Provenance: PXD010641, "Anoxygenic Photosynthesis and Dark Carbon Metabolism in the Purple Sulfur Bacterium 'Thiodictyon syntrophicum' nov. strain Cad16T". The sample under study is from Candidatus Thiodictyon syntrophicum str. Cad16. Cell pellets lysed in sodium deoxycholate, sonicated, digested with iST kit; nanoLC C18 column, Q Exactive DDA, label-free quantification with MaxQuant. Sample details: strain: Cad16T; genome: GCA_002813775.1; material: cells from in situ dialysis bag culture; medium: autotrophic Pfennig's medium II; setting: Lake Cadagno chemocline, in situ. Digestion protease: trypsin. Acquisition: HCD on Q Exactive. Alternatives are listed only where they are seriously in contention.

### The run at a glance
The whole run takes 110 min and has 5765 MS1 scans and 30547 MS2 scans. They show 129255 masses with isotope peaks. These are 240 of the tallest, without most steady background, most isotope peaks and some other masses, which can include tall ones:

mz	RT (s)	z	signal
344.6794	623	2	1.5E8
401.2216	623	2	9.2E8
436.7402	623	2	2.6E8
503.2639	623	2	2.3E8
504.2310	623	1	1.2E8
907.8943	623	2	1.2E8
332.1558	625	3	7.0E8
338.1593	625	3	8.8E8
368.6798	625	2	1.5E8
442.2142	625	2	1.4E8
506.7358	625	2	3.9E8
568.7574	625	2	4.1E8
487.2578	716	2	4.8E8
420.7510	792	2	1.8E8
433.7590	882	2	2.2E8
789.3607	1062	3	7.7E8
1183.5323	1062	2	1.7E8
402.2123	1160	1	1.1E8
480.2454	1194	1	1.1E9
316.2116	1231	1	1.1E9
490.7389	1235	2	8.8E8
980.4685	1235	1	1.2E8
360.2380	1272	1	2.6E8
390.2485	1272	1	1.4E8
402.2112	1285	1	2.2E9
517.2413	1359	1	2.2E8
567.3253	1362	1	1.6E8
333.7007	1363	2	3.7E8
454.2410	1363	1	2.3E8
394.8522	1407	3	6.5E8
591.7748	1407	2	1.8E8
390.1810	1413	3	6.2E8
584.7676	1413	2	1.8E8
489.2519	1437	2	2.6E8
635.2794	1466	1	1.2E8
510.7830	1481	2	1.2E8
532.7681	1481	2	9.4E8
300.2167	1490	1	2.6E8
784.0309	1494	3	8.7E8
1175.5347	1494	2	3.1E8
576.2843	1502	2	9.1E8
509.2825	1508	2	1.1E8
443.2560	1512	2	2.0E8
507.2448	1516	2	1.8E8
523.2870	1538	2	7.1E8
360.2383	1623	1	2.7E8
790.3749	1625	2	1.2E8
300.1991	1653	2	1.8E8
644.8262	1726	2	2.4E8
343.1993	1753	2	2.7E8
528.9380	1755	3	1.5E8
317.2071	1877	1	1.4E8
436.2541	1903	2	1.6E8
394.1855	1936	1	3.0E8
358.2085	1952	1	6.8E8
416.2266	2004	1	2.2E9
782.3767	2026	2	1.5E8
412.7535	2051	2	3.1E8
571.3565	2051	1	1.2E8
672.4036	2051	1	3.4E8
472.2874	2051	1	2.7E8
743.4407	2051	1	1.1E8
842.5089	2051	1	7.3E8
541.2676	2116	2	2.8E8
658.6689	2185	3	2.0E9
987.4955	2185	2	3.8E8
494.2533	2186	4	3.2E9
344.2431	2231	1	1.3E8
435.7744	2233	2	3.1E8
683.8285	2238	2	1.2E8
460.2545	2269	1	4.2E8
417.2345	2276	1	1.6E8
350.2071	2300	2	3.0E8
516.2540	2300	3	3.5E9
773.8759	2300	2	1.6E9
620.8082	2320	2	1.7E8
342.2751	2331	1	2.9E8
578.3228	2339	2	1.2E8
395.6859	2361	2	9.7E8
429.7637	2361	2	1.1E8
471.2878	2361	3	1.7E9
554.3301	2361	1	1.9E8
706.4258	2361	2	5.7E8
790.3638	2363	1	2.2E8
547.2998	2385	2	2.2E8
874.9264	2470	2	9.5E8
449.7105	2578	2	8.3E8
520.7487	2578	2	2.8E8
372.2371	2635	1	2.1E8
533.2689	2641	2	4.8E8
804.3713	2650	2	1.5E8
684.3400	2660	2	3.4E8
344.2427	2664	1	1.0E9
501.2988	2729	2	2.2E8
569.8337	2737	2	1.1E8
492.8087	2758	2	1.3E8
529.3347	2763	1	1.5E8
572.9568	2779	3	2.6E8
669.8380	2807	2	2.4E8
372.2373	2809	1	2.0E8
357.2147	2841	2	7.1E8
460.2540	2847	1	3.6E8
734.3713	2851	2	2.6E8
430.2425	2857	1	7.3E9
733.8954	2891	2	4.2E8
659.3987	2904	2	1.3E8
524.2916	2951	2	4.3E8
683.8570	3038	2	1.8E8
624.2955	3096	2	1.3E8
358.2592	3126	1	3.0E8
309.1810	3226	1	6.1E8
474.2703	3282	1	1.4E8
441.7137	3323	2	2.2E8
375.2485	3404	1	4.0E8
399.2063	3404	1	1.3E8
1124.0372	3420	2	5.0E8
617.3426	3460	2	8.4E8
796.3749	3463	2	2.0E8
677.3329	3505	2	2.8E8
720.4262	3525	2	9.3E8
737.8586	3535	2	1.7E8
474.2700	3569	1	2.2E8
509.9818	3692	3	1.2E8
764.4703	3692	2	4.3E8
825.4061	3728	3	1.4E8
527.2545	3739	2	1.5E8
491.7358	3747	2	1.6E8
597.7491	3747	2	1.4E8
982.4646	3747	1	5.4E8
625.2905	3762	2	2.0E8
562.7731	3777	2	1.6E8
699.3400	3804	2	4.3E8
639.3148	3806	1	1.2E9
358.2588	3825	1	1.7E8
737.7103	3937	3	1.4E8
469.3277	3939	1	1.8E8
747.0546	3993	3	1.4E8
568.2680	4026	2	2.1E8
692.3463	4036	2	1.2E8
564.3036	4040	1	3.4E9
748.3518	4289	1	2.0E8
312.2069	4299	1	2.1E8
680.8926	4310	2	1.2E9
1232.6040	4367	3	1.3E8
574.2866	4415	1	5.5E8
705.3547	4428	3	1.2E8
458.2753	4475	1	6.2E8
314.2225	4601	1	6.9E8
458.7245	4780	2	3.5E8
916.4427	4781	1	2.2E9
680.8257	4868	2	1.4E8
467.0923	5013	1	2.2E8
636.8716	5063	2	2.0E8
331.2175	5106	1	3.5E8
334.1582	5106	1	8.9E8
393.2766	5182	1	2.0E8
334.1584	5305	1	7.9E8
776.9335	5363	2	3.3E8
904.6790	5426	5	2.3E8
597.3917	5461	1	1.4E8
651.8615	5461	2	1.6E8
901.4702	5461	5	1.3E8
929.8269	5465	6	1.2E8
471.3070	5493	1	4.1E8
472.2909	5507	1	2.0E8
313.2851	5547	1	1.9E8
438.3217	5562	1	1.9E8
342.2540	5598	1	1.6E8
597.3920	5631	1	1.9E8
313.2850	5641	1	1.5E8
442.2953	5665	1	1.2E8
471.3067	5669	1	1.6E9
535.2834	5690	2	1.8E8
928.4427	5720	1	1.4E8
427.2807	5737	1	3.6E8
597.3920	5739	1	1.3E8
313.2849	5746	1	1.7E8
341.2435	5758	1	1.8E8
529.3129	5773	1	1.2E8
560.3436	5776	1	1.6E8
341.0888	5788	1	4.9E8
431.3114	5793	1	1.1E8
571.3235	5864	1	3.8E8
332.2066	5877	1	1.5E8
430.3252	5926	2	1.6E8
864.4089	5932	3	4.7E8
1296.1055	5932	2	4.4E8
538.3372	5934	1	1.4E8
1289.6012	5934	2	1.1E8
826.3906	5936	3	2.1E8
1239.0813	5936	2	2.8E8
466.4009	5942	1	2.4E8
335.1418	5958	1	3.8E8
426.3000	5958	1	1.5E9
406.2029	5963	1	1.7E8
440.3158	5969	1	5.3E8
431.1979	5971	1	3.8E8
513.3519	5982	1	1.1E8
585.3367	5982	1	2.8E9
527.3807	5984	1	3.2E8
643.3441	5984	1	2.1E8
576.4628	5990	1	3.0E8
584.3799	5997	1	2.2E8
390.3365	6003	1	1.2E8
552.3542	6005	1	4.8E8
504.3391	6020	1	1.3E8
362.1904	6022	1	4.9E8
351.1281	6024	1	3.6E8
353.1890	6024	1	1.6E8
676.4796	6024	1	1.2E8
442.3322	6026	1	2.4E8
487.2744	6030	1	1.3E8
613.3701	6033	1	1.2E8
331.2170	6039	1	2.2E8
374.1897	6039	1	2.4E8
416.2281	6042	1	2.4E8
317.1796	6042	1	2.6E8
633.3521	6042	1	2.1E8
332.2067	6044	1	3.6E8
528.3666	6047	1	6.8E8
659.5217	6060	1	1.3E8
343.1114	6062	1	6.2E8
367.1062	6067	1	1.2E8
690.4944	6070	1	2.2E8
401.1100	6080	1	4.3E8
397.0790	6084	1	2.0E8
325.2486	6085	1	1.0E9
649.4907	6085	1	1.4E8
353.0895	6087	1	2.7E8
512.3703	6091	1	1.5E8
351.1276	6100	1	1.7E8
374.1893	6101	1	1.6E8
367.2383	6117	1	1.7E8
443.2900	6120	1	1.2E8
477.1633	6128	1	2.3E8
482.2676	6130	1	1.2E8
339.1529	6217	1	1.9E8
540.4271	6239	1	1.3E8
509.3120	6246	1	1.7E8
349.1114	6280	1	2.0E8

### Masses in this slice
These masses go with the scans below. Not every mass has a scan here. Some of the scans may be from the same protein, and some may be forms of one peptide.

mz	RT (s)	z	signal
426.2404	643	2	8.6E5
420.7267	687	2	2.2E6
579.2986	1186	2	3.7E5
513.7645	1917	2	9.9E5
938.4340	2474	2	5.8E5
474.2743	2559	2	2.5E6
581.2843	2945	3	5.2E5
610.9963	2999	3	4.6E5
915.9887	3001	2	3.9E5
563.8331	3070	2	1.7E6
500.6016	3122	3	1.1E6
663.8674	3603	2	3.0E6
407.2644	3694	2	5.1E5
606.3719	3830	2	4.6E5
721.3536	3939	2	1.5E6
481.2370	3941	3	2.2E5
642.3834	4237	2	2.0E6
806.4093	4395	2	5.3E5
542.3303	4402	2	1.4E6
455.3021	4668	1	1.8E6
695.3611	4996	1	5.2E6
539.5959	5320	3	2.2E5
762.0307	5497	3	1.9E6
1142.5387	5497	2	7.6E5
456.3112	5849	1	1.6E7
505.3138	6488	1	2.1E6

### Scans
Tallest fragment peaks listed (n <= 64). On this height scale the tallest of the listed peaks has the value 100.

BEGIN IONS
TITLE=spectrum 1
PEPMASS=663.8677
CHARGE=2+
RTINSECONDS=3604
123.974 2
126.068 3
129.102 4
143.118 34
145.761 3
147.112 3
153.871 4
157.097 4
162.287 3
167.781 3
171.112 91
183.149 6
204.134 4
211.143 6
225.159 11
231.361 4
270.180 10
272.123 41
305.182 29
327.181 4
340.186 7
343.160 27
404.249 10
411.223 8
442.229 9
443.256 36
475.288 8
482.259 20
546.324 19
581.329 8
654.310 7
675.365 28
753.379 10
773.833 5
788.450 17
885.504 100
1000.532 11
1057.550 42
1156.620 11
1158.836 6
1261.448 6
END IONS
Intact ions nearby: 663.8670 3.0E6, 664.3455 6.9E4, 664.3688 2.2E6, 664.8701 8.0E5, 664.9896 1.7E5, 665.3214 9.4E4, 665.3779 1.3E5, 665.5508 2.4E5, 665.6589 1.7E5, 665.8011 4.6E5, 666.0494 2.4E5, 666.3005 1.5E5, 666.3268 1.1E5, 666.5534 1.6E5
Peptide call: VAVGDPIEAAVTGK, 99%
Source protein: 30S ribosomal protein S1 (THSYN_06825, A0A2K8U535, Candidatus Thiodictyon)
Peak identities: 885.504 y_9, 171.112 b_2, 1057.550 y_11, 272.123 internal VGD, 443.256 y_9++, 143.118 a_2, 305.182 y_3, 675.365 y_7, 343.160 internal AVGD, 482.259 internal PIEAA, 546.324 y_6, 788.450 y_8, 1156.620 y_12, 1000.532 y_10, 270.180 b_3, 404.249 y_4, 442.229 b_5, 411.223 internal PIEA, 475.288 y_5, 581.329 internal PIEAAV, 340.186 internal PIE, 183.149 internal PI-CO, 211.143 internal PI, 129.102 y_1-H2O, 157.097 internal VG, 204.134 y_2, 147.112 y_1

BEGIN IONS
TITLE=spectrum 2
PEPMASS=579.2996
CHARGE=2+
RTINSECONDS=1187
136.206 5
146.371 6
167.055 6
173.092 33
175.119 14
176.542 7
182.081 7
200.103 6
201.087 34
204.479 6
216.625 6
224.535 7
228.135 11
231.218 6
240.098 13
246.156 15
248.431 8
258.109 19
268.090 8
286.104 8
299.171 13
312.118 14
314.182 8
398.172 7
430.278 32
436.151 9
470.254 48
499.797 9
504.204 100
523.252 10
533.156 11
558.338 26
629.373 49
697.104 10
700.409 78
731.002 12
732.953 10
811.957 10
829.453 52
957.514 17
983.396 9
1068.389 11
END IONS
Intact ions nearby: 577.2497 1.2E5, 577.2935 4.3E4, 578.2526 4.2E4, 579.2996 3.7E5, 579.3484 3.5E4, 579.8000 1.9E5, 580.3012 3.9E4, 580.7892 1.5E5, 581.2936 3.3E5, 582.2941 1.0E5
Peptide call: AEQEAAQAIAR, 99%
Source protein: Putative restriction endonuclease domain-containing protein (THSYN_27400, A0A2K8UFC9, Candidatus Thiodictyon)
Peak identities: 700.409 y_7, 829.453 y_8, 629.373 y_6, 470.254 y_9-H2O++, 201.087 b_2, 173.092 a_2, 430.278 y_4, 558.338 y_5, 258.109 internal EQ, 957.514 y_9, 246.156 y_2, 175.119 y_1, 312.118 b_3-NH3, 240.098 internal EQ-H2O, 200.103 internal AQ

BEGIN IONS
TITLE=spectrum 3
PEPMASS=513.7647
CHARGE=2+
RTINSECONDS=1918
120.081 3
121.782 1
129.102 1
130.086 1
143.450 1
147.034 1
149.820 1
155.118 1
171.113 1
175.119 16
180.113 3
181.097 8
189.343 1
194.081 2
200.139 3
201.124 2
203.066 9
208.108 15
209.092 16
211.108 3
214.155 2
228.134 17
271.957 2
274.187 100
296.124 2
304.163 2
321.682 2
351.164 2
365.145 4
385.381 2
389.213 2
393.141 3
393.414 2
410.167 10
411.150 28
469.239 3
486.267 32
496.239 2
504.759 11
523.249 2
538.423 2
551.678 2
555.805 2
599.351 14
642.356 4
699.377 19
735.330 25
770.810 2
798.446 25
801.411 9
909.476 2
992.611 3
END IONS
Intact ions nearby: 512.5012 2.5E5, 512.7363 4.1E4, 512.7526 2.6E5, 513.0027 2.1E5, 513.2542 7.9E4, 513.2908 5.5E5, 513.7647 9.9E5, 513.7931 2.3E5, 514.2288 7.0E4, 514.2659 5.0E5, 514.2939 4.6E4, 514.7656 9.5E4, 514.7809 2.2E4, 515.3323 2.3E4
Peptide call: QPSDIPDVR, 99%
Source protein: 30S ribosomal protein S1 (THSYN_06825, A0A2K8U535, Candidatus Thiodictyon)
Peak identities: 274.187 y_2, 486.267 y_4, 411.150 b_4-NH3, 735.330 b_7-H2O, 175.119 y_1, 209.092 b_2-NH3, 208.108 b_2-H2O, 599.351 y_5, 504.759 precursor-H2O++, 410.167 b_4-H2O, 203.066 internal SD, 801.411 y_7, 469.239 y_4-NH3, 523.249 b_5-H2O, 296.124 b_3-NH3, 389.213 y_3

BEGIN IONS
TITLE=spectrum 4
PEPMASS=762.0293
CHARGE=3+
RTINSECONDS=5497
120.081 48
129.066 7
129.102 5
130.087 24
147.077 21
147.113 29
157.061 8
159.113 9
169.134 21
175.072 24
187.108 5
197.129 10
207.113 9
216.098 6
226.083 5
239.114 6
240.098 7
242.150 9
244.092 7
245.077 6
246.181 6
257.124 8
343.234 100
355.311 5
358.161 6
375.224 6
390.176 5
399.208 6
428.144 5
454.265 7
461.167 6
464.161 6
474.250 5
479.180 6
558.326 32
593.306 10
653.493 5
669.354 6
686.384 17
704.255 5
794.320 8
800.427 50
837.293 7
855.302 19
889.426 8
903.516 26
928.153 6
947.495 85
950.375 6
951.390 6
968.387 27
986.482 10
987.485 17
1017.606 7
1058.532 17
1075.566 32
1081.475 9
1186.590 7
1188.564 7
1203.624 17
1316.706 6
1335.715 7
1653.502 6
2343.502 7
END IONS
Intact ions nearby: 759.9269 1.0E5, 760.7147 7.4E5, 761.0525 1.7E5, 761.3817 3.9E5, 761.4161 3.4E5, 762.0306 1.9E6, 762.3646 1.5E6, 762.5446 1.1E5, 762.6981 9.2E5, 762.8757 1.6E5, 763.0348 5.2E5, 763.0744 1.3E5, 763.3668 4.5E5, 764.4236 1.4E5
Peptide call: SSSDSFEDLLQQFNQSQPVK, 99%
Source protein: 30S ribosomal protein S1 (THSYN_06825, A0A2K8U535, Candidatus Thiodictyon)
Peak identities: 343.234 y_3, 947.495 y_8, 800.427 y_7, 120.081 immonium F, 558.326 y_5, 147.113 y_1, 968.387 b_9, 130.087 y_1-NH3, 175.072 b_2, 147.077 a_2, 169.134 internal PV-CO, 855.302 b_8, 1203.624 y_10, 1058.532 y_9-NH3, 686.384 y_6, 197.129 internal PV, 593.306 y_10-H2O++, 1081.475 b_10, 242.150 internal LQ, 257.124 internal QQ, 157.061 b_2-H2O, 1186.590 y_10-NH3, 837.293 b_8-H2O, 244.092 b_3-H2O, 454.265 y_4-NH3, 669.354 y_6-NH3, 479.180 internal DSFE, 464.161 b_5, 216.098 internal QS, 1316.706 y_11, 358.161 internal EDL, 950.375 b_9-H2O, 245.077 internal ED, 246.181 y_2, 474.250 y_8++, 390.176 internal QFN, 129.102 y_1-H2O

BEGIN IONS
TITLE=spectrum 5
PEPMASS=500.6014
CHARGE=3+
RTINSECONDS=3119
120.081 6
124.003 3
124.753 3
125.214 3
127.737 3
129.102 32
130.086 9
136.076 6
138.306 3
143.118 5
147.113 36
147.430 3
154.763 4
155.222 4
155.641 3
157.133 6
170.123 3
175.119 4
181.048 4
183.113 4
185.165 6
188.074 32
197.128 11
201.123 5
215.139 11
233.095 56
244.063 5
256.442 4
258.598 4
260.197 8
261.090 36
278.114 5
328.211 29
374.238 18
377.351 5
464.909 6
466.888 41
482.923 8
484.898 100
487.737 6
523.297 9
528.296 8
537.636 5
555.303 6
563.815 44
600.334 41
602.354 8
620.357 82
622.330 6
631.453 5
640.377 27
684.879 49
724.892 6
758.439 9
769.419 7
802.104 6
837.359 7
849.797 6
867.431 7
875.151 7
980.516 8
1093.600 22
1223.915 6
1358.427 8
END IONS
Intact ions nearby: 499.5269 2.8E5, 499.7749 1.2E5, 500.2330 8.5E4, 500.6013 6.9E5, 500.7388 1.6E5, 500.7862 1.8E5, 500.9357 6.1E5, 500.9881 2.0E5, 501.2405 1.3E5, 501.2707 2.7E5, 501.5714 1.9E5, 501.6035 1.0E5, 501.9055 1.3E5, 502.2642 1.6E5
Peptide call: MELAALRDPEGGLK, 99%
Source protein: 30S ribosomal protein S1 (THSYN_06825, A0A2K8U535, Candidatus Thiodictyon)
Peak identities: 620.357 y_12++, 233.095 a_2, 684.879 y_13++, 563.815 y_11++, 600.334 y_6, 261.090 b_2, 147.113 y_1, 129.102 y_1-H2O, 374.238 y_4, 130.086 y_1-NH3, 260.197 y_2, 528.296 y_10++, 555.303 y_11-NH3++

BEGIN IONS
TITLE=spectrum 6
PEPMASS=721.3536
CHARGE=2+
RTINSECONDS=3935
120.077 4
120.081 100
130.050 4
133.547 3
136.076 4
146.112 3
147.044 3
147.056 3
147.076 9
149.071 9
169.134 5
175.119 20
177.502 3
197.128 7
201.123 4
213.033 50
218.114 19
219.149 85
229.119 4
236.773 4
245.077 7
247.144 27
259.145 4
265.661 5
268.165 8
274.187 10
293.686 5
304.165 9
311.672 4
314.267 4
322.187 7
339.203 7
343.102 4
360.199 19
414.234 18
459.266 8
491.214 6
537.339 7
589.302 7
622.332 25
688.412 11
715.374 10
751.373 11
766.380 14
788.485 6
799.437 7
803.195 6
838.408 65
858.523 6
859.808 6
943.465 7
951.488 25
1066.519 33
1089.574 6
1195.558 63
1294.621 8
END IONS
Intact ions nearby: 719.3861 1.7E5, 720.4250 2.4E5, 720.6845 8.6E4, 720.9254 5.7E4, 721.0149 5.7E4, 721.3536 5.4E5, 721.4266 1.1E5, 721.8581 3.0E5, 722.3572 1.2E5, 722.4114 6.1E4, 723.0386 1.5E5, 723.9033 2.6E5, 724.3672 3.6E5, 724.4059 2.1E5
Peptide call: FVEDLSEYVGQR, 99%
Source protein: 30S ribosomal protein S1 (THSYN_06825, A0A2K8U535, Candidatus Thiodictyon)
Peak identities: 120.081 immonium F, 219.149 a_2, 838.408 y_7, 1195.558 y_10, 1066.519 y_9, 247.144 b_2, 622.332 y_5, 951.488 y_8, 175.119 y_1, 360.199 y_3, 751.373 y_6, 459.266 y_4, 1294.621 y_11, 245.077 internal ED, 491.214 b_4, 136.076 immonium Y, 229.119 internal VE, 201.123 internal LS

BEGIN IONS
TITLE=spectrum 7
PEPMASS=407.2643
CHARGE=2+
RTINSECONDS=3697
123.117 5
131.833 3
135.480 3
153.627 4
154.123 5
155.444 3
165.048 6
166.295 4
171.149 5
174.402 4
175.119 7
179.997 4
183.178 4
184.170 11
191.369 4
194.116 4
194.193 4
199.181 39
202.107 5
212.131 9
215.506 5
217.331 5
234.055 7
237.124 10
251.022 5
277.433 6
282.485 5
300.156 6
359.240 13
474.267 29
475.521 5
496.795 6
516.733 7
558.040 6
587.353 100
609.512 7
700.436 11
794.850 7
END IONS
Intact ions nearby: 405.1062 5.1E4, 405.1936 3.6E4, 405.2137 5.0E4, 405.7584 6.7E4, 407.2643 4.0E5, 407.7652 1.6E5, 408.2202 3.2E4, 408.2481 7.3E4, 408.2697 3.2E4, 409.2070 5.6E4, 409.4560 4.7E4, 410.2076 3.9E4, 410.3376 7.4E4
Peptide call: LILDALR, 50% or LLLDALR, 50%
Source protein: TIR domain-containing protein (THSYN_16300, A0A2K8U9T9, Candidatus Thiodictyon)
Peak identities for the leading candidate: 587.353 y_5, 199.181 a_2, 474.267 y_4, 359.240 y_3, 700.436 y_6, 175.119 y_1, 300.156 internal LDA

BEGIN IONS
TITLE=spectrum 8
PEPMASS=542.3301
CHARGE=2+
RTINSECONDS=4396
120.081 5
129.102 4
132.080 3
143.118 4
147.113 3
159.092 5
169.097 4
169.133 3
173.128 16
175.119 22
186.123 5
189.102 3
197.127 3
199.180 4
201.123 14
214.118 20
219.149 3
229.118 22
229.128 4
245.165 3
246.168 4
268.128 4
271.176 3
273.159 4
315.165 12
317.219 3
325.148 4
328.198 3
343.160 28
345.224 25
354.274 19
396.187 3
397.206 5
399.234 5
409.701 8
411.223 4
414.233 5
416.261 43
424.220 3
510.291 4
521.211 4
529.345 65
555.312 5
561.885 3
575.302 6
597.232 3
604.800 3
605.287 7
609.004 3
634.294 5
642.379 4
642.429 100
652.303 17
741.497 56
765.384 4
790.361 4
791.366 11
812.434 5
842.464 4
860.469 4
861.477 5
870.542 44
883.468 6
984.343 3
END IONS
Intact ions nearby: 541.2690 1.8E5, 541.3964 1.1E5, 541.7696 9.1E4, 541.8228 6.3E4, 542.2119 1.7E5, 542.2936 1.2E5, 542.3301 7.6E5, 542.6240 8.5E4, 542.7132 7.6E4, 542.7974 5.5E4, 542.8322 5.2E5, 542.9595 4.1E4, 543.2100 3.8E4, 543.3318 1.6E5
Peptide call: GGVEVLIAGLR, 99%
Source protein: 30S ribosomal protein S1 (THSYN_06825, A0A2K8U535, Candidatus Thiodictyon)
Peak identities: 642.429 y_6, 529.345 y_5, 741.497 y_7, 870.542 y_8, 416.261 y_4, 343.160 b_4, 345.224 y_3, 229.118 internal VE, 175.119 y_1, 214.118 b_3, 201.123 internal VE-CO, 315.165 a_4, 399.234 y_4-NH3, 186.123 a_3, 555.312 b_6, 325.148 b_4-H2O, 424.220 b_5-H2O, 328.198 y_3-NH3, 271.176 y_2-NH3
Another precursor seems to contribute: HANESLIATIEEGLK [z=3] - 147.113 y_1, 317.219 y_3, 575.302 y_5, 652.303 b_6, 765.384 b_7, 860.469 y_8

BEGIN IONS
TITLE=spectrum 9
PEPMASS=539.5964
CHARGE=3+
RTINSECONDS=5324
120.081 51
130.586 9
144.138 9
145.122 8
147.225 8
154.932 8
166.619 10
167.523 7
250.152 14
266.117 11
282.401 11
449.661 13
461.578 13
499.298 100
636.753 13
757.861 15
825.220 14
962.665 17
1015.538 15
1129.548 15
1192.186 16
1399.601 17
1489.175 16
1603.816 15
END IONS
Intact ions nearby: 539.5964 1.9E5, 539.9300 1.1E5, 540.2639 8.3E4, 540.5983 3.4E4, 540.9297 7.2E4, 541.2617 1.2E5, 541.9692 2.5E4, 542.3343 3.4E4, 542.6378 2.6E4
Peptide call: DPWADAVESFPVGAR, 55%
Source protein: 30S ribosomal protein S1 (THSYN_06825, A0A2K8U535, Candidatus Thiodictyon), if the peptide is right
Peak identities: 499.298 y_5, 120.081 immonium F, 1129.548 y_11-H2O, 1015.538 y_10-NH3, 250.152 y_5++

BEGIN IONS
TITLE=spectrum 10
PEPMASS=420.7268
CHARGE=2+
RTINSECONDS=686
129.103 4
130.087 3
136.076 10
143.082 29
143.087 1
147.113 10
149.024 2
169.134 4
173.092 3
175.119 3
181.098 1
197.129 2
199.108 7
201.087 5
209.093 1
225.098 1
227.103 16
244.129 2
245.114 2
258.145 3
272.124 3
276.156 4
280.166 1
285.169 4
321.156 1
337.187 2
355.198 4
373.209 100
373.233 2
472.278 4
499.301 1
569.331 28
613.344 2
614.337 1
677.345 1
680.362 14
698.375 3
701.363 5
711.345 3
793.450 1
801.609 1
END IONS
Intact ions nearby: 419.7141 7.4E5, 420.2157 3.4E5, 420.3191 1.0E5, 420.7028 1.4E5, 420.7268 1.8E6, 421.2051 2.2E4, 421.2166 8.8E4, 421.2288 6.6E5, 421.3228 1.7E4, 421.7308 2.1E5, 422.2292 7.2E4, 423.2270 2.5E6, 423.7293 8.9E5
Peptide call: AAEPVPEK, 99%
Source protein: 30S ribosomal protein S1 (THSYN_06825, A0A2K8U535, Candidatus Thiodictyon)
Peak identities: 373.209 y_3, 143.082 b_2, 569.331 y_5, 227.103 internal EP, 680.362 y_6-H2O, 147.113 y_1, 199.108 internal EP-CO, 201.087 internal AE, 129.103 y_1-H2O, 276.156 y_2, 472.278 y_4, 169.134 internal PV-CO, 355.198 y_3-H2O, 285.169 y_5++, 130.087 y_1-NH3, 173.092 internal AE-CO, 698.375 y_6, 272.124 b_3, 258.145 y_2-H2O, 197.129 internal PV, 244.129 a_3, 209.093 internal EP-H2O

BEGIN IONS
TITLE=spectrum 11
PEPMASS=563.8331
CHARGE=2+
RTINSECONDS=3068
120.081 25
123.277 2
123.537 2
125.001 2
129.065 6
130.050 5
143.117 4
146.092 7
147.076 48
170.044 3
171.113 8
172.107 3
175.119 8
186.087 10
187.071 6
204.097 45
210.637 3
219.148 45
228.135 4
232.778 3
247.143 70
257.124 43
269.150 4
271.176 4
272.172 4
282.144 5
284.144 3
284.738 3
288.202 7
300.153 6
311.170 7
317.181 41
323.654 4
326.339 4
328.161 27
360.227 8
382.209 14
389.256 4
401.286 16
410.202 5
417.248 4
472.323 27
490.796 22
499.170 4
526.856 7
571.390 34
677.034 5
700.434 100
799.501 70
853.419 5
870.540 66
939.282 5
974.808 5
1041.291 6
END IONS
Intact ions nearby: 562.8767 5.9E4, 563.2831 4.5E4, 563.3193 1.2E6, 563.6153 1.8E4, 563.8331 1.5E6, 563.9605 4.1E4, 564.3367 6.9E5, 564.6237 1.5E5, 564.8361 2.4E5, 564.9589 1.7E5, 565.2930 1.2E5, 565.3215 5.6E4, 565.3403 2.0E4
Peptide call: AGQAVEVAILR, 99%
Source protein: 30S ribosomal protein S1 (THSYN_06825, A0A2K8U535, Candidatus Thiodictyon)
Peak identities: 700.434 y_6, 799.501 y_7, 870.540 y_8, 257.124 b_3, 571.390 y_5, 472.323 y_4, 328.161 b_4, 490.796 y_9-H2O++, 401.286 y_3, 186.087 internal GQ, 171.113 internal AV, 175.119 y_1, 288.202 y_2, 129.065 b_2, 300.153 internal AVE, 282.144 internal AVE-H2O, 410.202 b_5-NH3, 271.176 y_2-NH3, 143.117 internal AV-CO

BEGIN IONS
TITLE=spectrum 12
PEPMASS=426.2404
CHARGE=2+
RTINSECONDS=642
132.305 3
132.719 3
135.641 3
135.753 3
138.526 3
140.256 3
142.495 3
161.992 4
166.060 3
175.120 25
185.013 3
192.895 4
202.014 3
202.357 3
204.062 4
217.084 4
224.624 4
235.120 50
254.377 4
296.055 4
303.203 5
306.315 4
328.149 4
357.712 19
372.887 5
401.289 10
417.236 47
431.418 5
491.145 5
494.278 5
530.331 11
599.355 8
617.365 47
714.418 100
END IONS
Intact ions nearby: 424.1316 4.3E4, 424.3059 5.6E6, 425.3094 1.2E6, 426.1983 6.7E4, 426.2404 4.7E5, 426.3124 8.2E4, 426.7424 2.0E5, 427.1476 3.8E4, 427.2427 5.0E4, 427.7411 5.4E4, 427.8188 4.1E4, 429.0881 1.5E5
Peptide call: HPSEILR, 99%
Source protein: 30S ribosomal protein S1 (THSYN_06825, A0A2K8U535, Candidatus Thiodictyon)
Peak identities: 714.418 y_6, 235.120 b_2, 417.236 precursor-H2O++, 617.365 y_5, 175.120 y_1, 357.712 y_6++, 530.331 y_4, 401.289 y_3, 599.355 y_5-H2O, 217.084 internal SE

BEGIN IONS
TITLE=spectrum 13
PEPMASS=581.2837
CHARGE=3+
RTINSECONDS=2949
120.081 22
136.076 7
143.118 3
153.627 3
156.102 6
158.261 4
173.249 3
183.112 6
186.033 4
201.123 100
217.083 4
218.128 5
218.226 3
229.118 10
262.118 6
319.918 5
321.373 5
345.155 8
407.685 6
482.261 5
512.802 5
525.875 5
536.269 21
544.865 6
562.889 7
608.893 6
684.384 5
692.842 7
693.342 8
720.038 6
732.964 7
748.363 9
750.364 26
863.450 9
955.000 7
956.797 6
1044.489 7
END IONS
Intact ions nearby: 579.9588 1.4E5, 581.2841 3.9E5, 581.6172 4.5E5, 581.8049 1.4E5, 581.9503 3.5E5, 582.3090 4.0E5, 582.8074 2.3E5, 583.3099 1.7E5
Peptide call: DIEGGFLM(+15.99)LGSQHGHK, 90%
Source protein: 30S ribosomal protein S1 (THSYN_06825, A0A2K8U535, Candidatus Thiodictyon)
Peak identities: 201.123 a_2, 750.364 y_7, 120.081 immonium F, 229.118 b_2, 748.363 y_14-H2O++, 863.450 y_8, 693.342 y_6, 692.842 y_13++, 262.118 internal GGF

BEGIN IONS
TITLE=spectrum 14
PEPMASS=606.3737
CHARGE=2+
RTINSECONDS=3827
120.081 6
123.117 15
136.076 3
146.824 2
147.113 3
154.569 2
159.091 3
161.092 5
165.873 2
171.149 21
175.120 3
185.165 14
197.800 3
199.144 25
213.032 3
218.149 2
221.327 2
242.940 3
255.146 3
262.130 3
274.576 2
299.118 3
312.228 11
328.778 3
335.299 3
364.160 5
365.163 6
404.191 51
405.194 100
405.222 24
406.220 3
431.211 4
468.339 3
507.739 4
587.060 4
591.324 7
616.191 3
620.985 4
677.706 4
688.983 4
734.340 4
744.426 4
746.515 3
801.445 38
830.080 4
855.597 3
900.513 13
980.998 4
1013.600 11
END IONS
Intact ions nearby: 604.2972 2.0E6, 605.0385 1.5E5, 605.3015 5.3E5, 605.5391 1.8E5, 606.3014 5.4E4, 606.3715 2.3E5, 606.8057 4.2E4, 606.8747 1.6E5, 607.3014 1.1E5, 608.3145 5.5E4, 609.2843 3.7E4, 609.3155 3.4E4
Peptide call: VVLVGGEGLAGLK, 80%
Source protein: TIR domain-containing protein (THSYN_16300, A0A2K8U9T9, Candidatus Thiodictyon), if the peptide is right
Peak identities: 801.445 y_9, 199.144 b_2, 171.149 a_2, 900.513 y_10, 1013.600 y_11, 312.228 b_3, 744.426 y_8, 147.113 y_1

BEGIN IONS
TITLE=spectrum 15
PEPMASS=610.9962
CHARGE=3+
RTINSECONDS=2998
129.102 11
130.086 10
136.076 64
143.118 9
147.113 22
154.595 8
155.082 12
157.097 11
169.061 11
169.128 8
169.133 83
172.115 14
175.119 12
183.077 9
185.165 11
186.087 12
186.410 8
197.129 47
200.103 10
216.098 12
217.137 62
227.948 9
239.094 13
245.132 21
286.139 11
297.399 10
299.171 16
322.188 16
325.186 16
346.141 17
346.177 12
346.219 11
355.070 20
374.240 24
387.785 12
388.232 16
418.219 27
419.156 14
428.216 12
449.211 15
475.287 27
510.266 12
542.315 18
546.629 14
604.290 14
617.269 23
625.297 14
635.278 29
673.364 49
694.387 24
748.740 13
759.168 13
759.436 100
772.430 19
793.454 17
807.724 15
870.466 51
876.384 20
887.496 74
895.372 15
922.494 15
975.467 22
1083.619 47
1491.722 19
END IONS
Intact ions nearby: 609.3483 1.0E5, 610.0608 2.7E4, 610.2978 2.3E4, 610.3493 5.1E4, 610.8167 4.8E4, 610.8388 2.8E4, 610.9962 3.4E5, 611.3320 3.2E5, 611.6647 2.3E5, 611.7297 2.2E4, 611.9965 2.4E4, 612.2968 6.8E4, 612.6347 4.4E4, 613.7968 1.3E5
Peptide call: QAYSQGLPVQGQVTGAVK, 90%
Source protein: 30S ribosomal protein S1 (THSYN_06825, A0A2K8U535, Candidatus Thiodictyon)
Peak identities: 759.436 y_8, 887.496 y_9, 136.076 immonium Y, 870.466 y_9-NH3, 1083.619 y_11, 635.278 b_6, 475.287 y_5, 374.240 y_4, 617.269 b_6-H2O, 147.113 y_1, 542.315 y_11++, 346.141 b_3-NH3, 325.186 internal PVQ, 299.171 internal QGL, 510.266 internal PVQGQ, 129.102 y_1-H2O, 200.103 b_2, 130.086 y_1-NH3, 183.077 b_2-NH3
Another precursor seems to contribute: GVEYVVADVGGR [z=2] - 157.097 b_2, 175.119 y_1, 286.139 b_3, 388.232 y_4, 673.364 y_7, 772.430 y_8

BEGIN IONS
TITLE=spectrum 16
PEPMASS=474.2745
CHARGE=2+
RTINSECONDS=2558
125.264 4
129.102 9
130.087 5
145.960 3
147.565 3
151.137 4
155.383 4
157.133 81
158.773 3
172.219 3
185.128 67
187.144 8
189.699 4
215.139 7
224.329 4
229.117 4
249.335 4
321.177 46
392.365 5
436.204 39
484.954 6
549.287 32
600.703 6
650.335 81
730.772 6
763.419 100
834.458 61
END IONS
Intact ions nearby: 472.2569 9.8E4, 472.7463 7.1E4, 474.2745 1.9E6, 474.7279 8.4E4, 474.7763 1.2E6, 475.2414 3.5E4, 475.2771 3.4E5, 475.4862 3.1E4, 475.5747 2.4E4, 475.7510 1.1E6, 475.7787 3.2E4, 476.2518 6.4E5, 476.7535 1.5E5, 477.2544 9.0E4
Peptide call: IALTLDSSK, 99%
Source protein: 30S ribosomal protein S1 (THSYN_06825, A0A2K8U535, Candidatus Thiodictyon)
Peak identities: 763.419 y_7, 157.133 a_2, 650.335 y_6, 185.128 b_2, 834.458 y_8, 321.177 y_3, 436.204 y_4, 549.287 y_5, 129.102 y_1-H2O, 187.144 internal LT-CO, 215.139 internal LT, 130.087 y_1-NH3, 229.117 internal LD

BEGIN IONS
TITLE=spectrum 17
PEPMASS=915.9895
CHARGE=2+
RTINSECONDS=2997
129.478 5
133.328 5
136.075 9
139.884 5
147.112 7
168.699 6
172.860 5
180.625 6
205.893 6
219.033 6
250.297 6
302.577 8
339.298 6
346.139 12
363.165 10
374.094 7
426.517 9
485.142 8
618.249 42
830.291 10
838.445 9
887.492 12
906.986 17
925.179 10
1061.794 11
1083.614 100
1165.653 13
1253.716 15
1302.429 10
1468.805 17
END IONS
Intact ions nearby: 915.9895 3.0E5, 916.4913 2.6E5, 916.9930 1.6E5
Same neutral mass as scan 15, at another charge and at about the same time. Recurring here: that scan's y_1, y_9 and y_11.
Peptide call: QAYSQGLPVQGQVTGAVK, 90%
Source protein: 30S ribosomal protein S1 (THSYN_06825, A0A2K8U535, Candidatus Thiodictyon)
Peak identities: 1083.614 y_11, 618.249 b_6-NH3, 906.986 precursor-H2O++, 1468.805 y_15, 1253.716 y_13, 346.139 b_3-NH3, 887.492 y_9, 363.165 b_3, 136.075 immonium Y, 147.112 y_1

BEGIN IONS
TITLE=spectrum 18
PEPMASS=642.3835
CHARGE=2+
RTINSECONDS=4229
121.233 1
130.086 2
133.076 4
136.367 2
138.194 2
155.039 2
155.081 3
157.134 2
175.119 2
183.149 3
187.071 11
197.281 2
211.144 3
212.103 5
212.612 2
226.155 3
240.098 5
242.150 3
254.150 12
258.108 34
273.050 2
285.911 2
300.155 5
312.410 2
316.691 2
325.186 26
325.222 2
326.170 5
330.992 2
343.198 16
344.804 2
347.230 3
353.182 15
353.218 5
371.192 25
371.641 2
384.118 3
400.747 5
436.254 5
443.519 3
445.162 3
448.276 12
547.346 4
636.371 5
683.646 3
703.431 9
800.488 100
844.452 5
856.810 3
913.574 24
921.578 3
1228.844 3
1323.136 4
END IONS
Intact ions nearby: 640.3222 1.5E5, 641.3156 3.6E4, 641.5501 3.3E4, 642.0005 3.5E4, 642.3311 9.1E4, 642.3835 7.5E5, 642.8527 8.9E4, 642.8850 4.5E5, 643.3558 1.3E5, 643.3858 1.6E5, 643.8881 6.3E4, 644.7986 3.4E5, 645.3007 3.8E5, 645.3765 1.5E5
Peptide call: EGAILPGVVTSLK, 99%
Source protein: 30S ribosomal protein S1 (THSYN_06825, A0A2K8U535, Candidatus Thiodictyon)
Peak identities: 800.488 y_8, 258.108 b_3, 371.192 b_4, 913.574 y_9, 343.198 a_4, 353.182 b_4-H2O, 254.150 internal PGV, 448.276 y_4, 187.071 b_2, 703.431 y_7, 400.747 y_8++, 240.098 b_3-H2O, 353.218 internal PGVV, 547.346 y_5, 183.149 internal LP-CO, 242.150 internal GAI, 347.230 y_3, 155.081 internal PG, 211.144 internal LP, 130.086 y_1-NH3

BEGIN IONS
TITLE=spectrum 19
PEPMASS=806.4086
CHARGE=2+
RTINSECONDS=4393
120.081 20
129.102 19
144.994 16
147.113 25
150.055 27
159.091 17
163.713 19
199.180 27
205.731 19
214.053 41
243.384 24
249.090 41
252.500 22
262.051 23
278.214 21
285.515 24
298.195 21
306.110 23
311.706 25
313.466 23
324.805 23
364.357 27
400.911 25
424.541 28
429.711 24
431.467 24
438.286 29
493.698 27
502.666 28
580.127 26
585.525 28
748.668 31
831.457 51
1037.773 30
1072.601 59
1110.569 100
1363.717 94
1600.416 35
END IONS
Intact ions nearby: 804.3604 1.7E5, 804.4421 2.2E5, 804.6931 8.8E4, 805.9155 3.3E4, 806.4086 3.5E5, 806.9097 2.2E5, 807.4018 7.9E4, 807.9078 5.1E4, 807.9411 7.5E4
Peptide call: TM(+15.99)GSFGALLQESLNK, 90%
Source protein: 30S ribosomal protein S1 (THSYN_06825, A0A2K8U535, Candidatus Thiodictyon)
Peak identities: 1363.717 y_13, 1072.601 y_10, 831.457 y_7, 249.090 b_2, 147.113 y_1, 306.110 b_3, 120.081 immonium F, 129.102 y_1-H2O

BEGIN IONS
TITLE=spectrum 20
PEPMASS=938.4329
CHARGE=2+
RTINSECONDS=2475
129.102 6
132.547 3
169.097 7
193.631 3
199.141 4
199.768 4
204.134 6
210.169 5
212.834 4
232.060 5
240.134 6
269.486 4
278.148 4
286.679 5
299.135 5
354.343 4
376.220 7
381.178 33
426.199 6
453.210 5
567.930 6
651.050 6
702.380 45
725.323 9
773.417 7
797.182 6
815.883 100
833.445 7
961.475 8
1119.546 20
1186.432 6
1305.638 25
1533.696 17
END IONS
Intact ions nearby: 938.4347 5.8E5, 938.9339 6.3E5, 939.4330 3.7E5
Peptide call: GSTPPADMGTGMAPAGTATGK, 90%
Source protein: Chromosome partitioning protein ParB (THSYN_27985, A0A2K8UFR0, Candidatus Thiodictyon)
Peak identities: 815.883 y_18++, 702.380 y_8, 381.178 internal PPAD, 1119.546 y_13, 1533.696 y_17, 961.475 y_11, 773.417 y_9, 169.097 internal PA, 376.220 y_4, 204.134 y_2, 240.134 internal APA, 129.102 y_1-H2O

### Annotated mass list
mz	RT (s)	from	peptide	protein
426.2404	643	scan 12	HPSEILR	30S ribosomal protein S1 (A0A2K8U535)
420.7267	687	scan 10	AAEPVPEK	30S ribosomal protein S1 (A0A2K8U535)
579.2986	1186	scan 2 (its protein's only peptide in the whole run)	AEQEAAQAIAR	Putative restriction endonuclease domain-containing protein (A0A2K8UFC9) (rests on one peptide)
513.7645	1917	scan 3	QPSDIPDVR	30S ribosomal protein S1 (A0A2K8U535)
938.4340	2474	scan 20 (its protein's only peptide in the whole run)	GSTPPADMGTGMAPAGTATGK	Chromosome partitioning protein ParB (A0A2K8UFR0) (rests on one peptide)
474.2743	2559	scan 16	IALTLDSSK	30S ribosomal protein S1 (A0A2K8U535)
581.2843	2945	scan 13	DIEGGFLM(+15.99)LGSQHGHK	30S ribosomal protein S1 (A0A2K8U535)
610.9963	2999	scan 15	QAYSQGLPVQGQVTGAVK	30S ribosomal protein S1 (A0A2K8U535)
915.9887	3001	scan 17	QAYSQGLPVQGQVTGAVK	30S ribosomal protein S1 (A0A2K8U535)
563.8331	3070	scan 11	AGQAVEVAILR	30S ribosomal protein S1 (A0A2K8U535)
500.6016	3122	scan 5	MELAALRDPEGGLK	30S ribosomal protein S1 (A0A2K8U535)
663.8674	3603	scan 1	VAVGDPIEAAVTGK	30S ribosomal protein S1 (A0A2K8U535)
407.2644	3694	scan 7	LILDALR (I or L uncertain)	TIR domain-containing protein (A0A2K8U9T9)
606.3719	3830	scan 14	VVLVGGEGLAGLK (uncertain)	TIR domain-containing protein (A0A2K8U9T9), if the peptide is right
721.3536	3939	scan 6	FVEDLSEYVGQR	30S ribosomal protein S1 (A0A2K8U535)
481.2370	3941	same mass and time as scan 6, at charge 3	FVEDLSEYVGQR	30S ribosomal protein S1 (A0A2K8U535)
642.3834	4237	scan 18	EGAILPGVVTSLK	30S ribosomal protein S1 (A0A2K8U535)
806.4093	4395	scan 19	TM(+15.99)GSFGALLQESLNK	30S ribosomal protein S1 (A0A2K8U535)
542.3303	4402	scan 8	GGVEVLIAGLR	30S ribosomal protein S1 (A0A2K8U535)
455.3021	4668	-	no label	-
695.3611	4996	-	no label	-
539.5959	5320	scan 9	DPWADAVESFPVGAR (uncertain)	30S ribosomal protein S1 (A0A2K8U535), if the peptide is right
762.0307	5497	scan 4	SSSDSFEDLLQQFNQSQPVK	30S ribosomal protein S1 (A0A2K8U535)
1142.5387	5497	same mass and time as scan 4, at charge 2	SSSDSFEDLLQQFNQSQPVK	30S ribosomal protein S1 (A0A2K8U535)
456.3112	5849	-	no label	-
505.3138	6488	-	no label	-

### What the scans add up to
- Scans 1, 3, 4, 5, 6, 8, 10, 11, 12, 13, 15, 16, 17, 18 and 19: 14 peptides of 30S ribosomal protein S1 (THSYN_06825, A0A2K8U535, Candidatus Thiodictyon). These scans cover residues 2-21, 55-98, 107-135, 147-158, 199-211, 238-255, 355-372 and 391-413 of its 415 residues. Scan 9 may belong here too.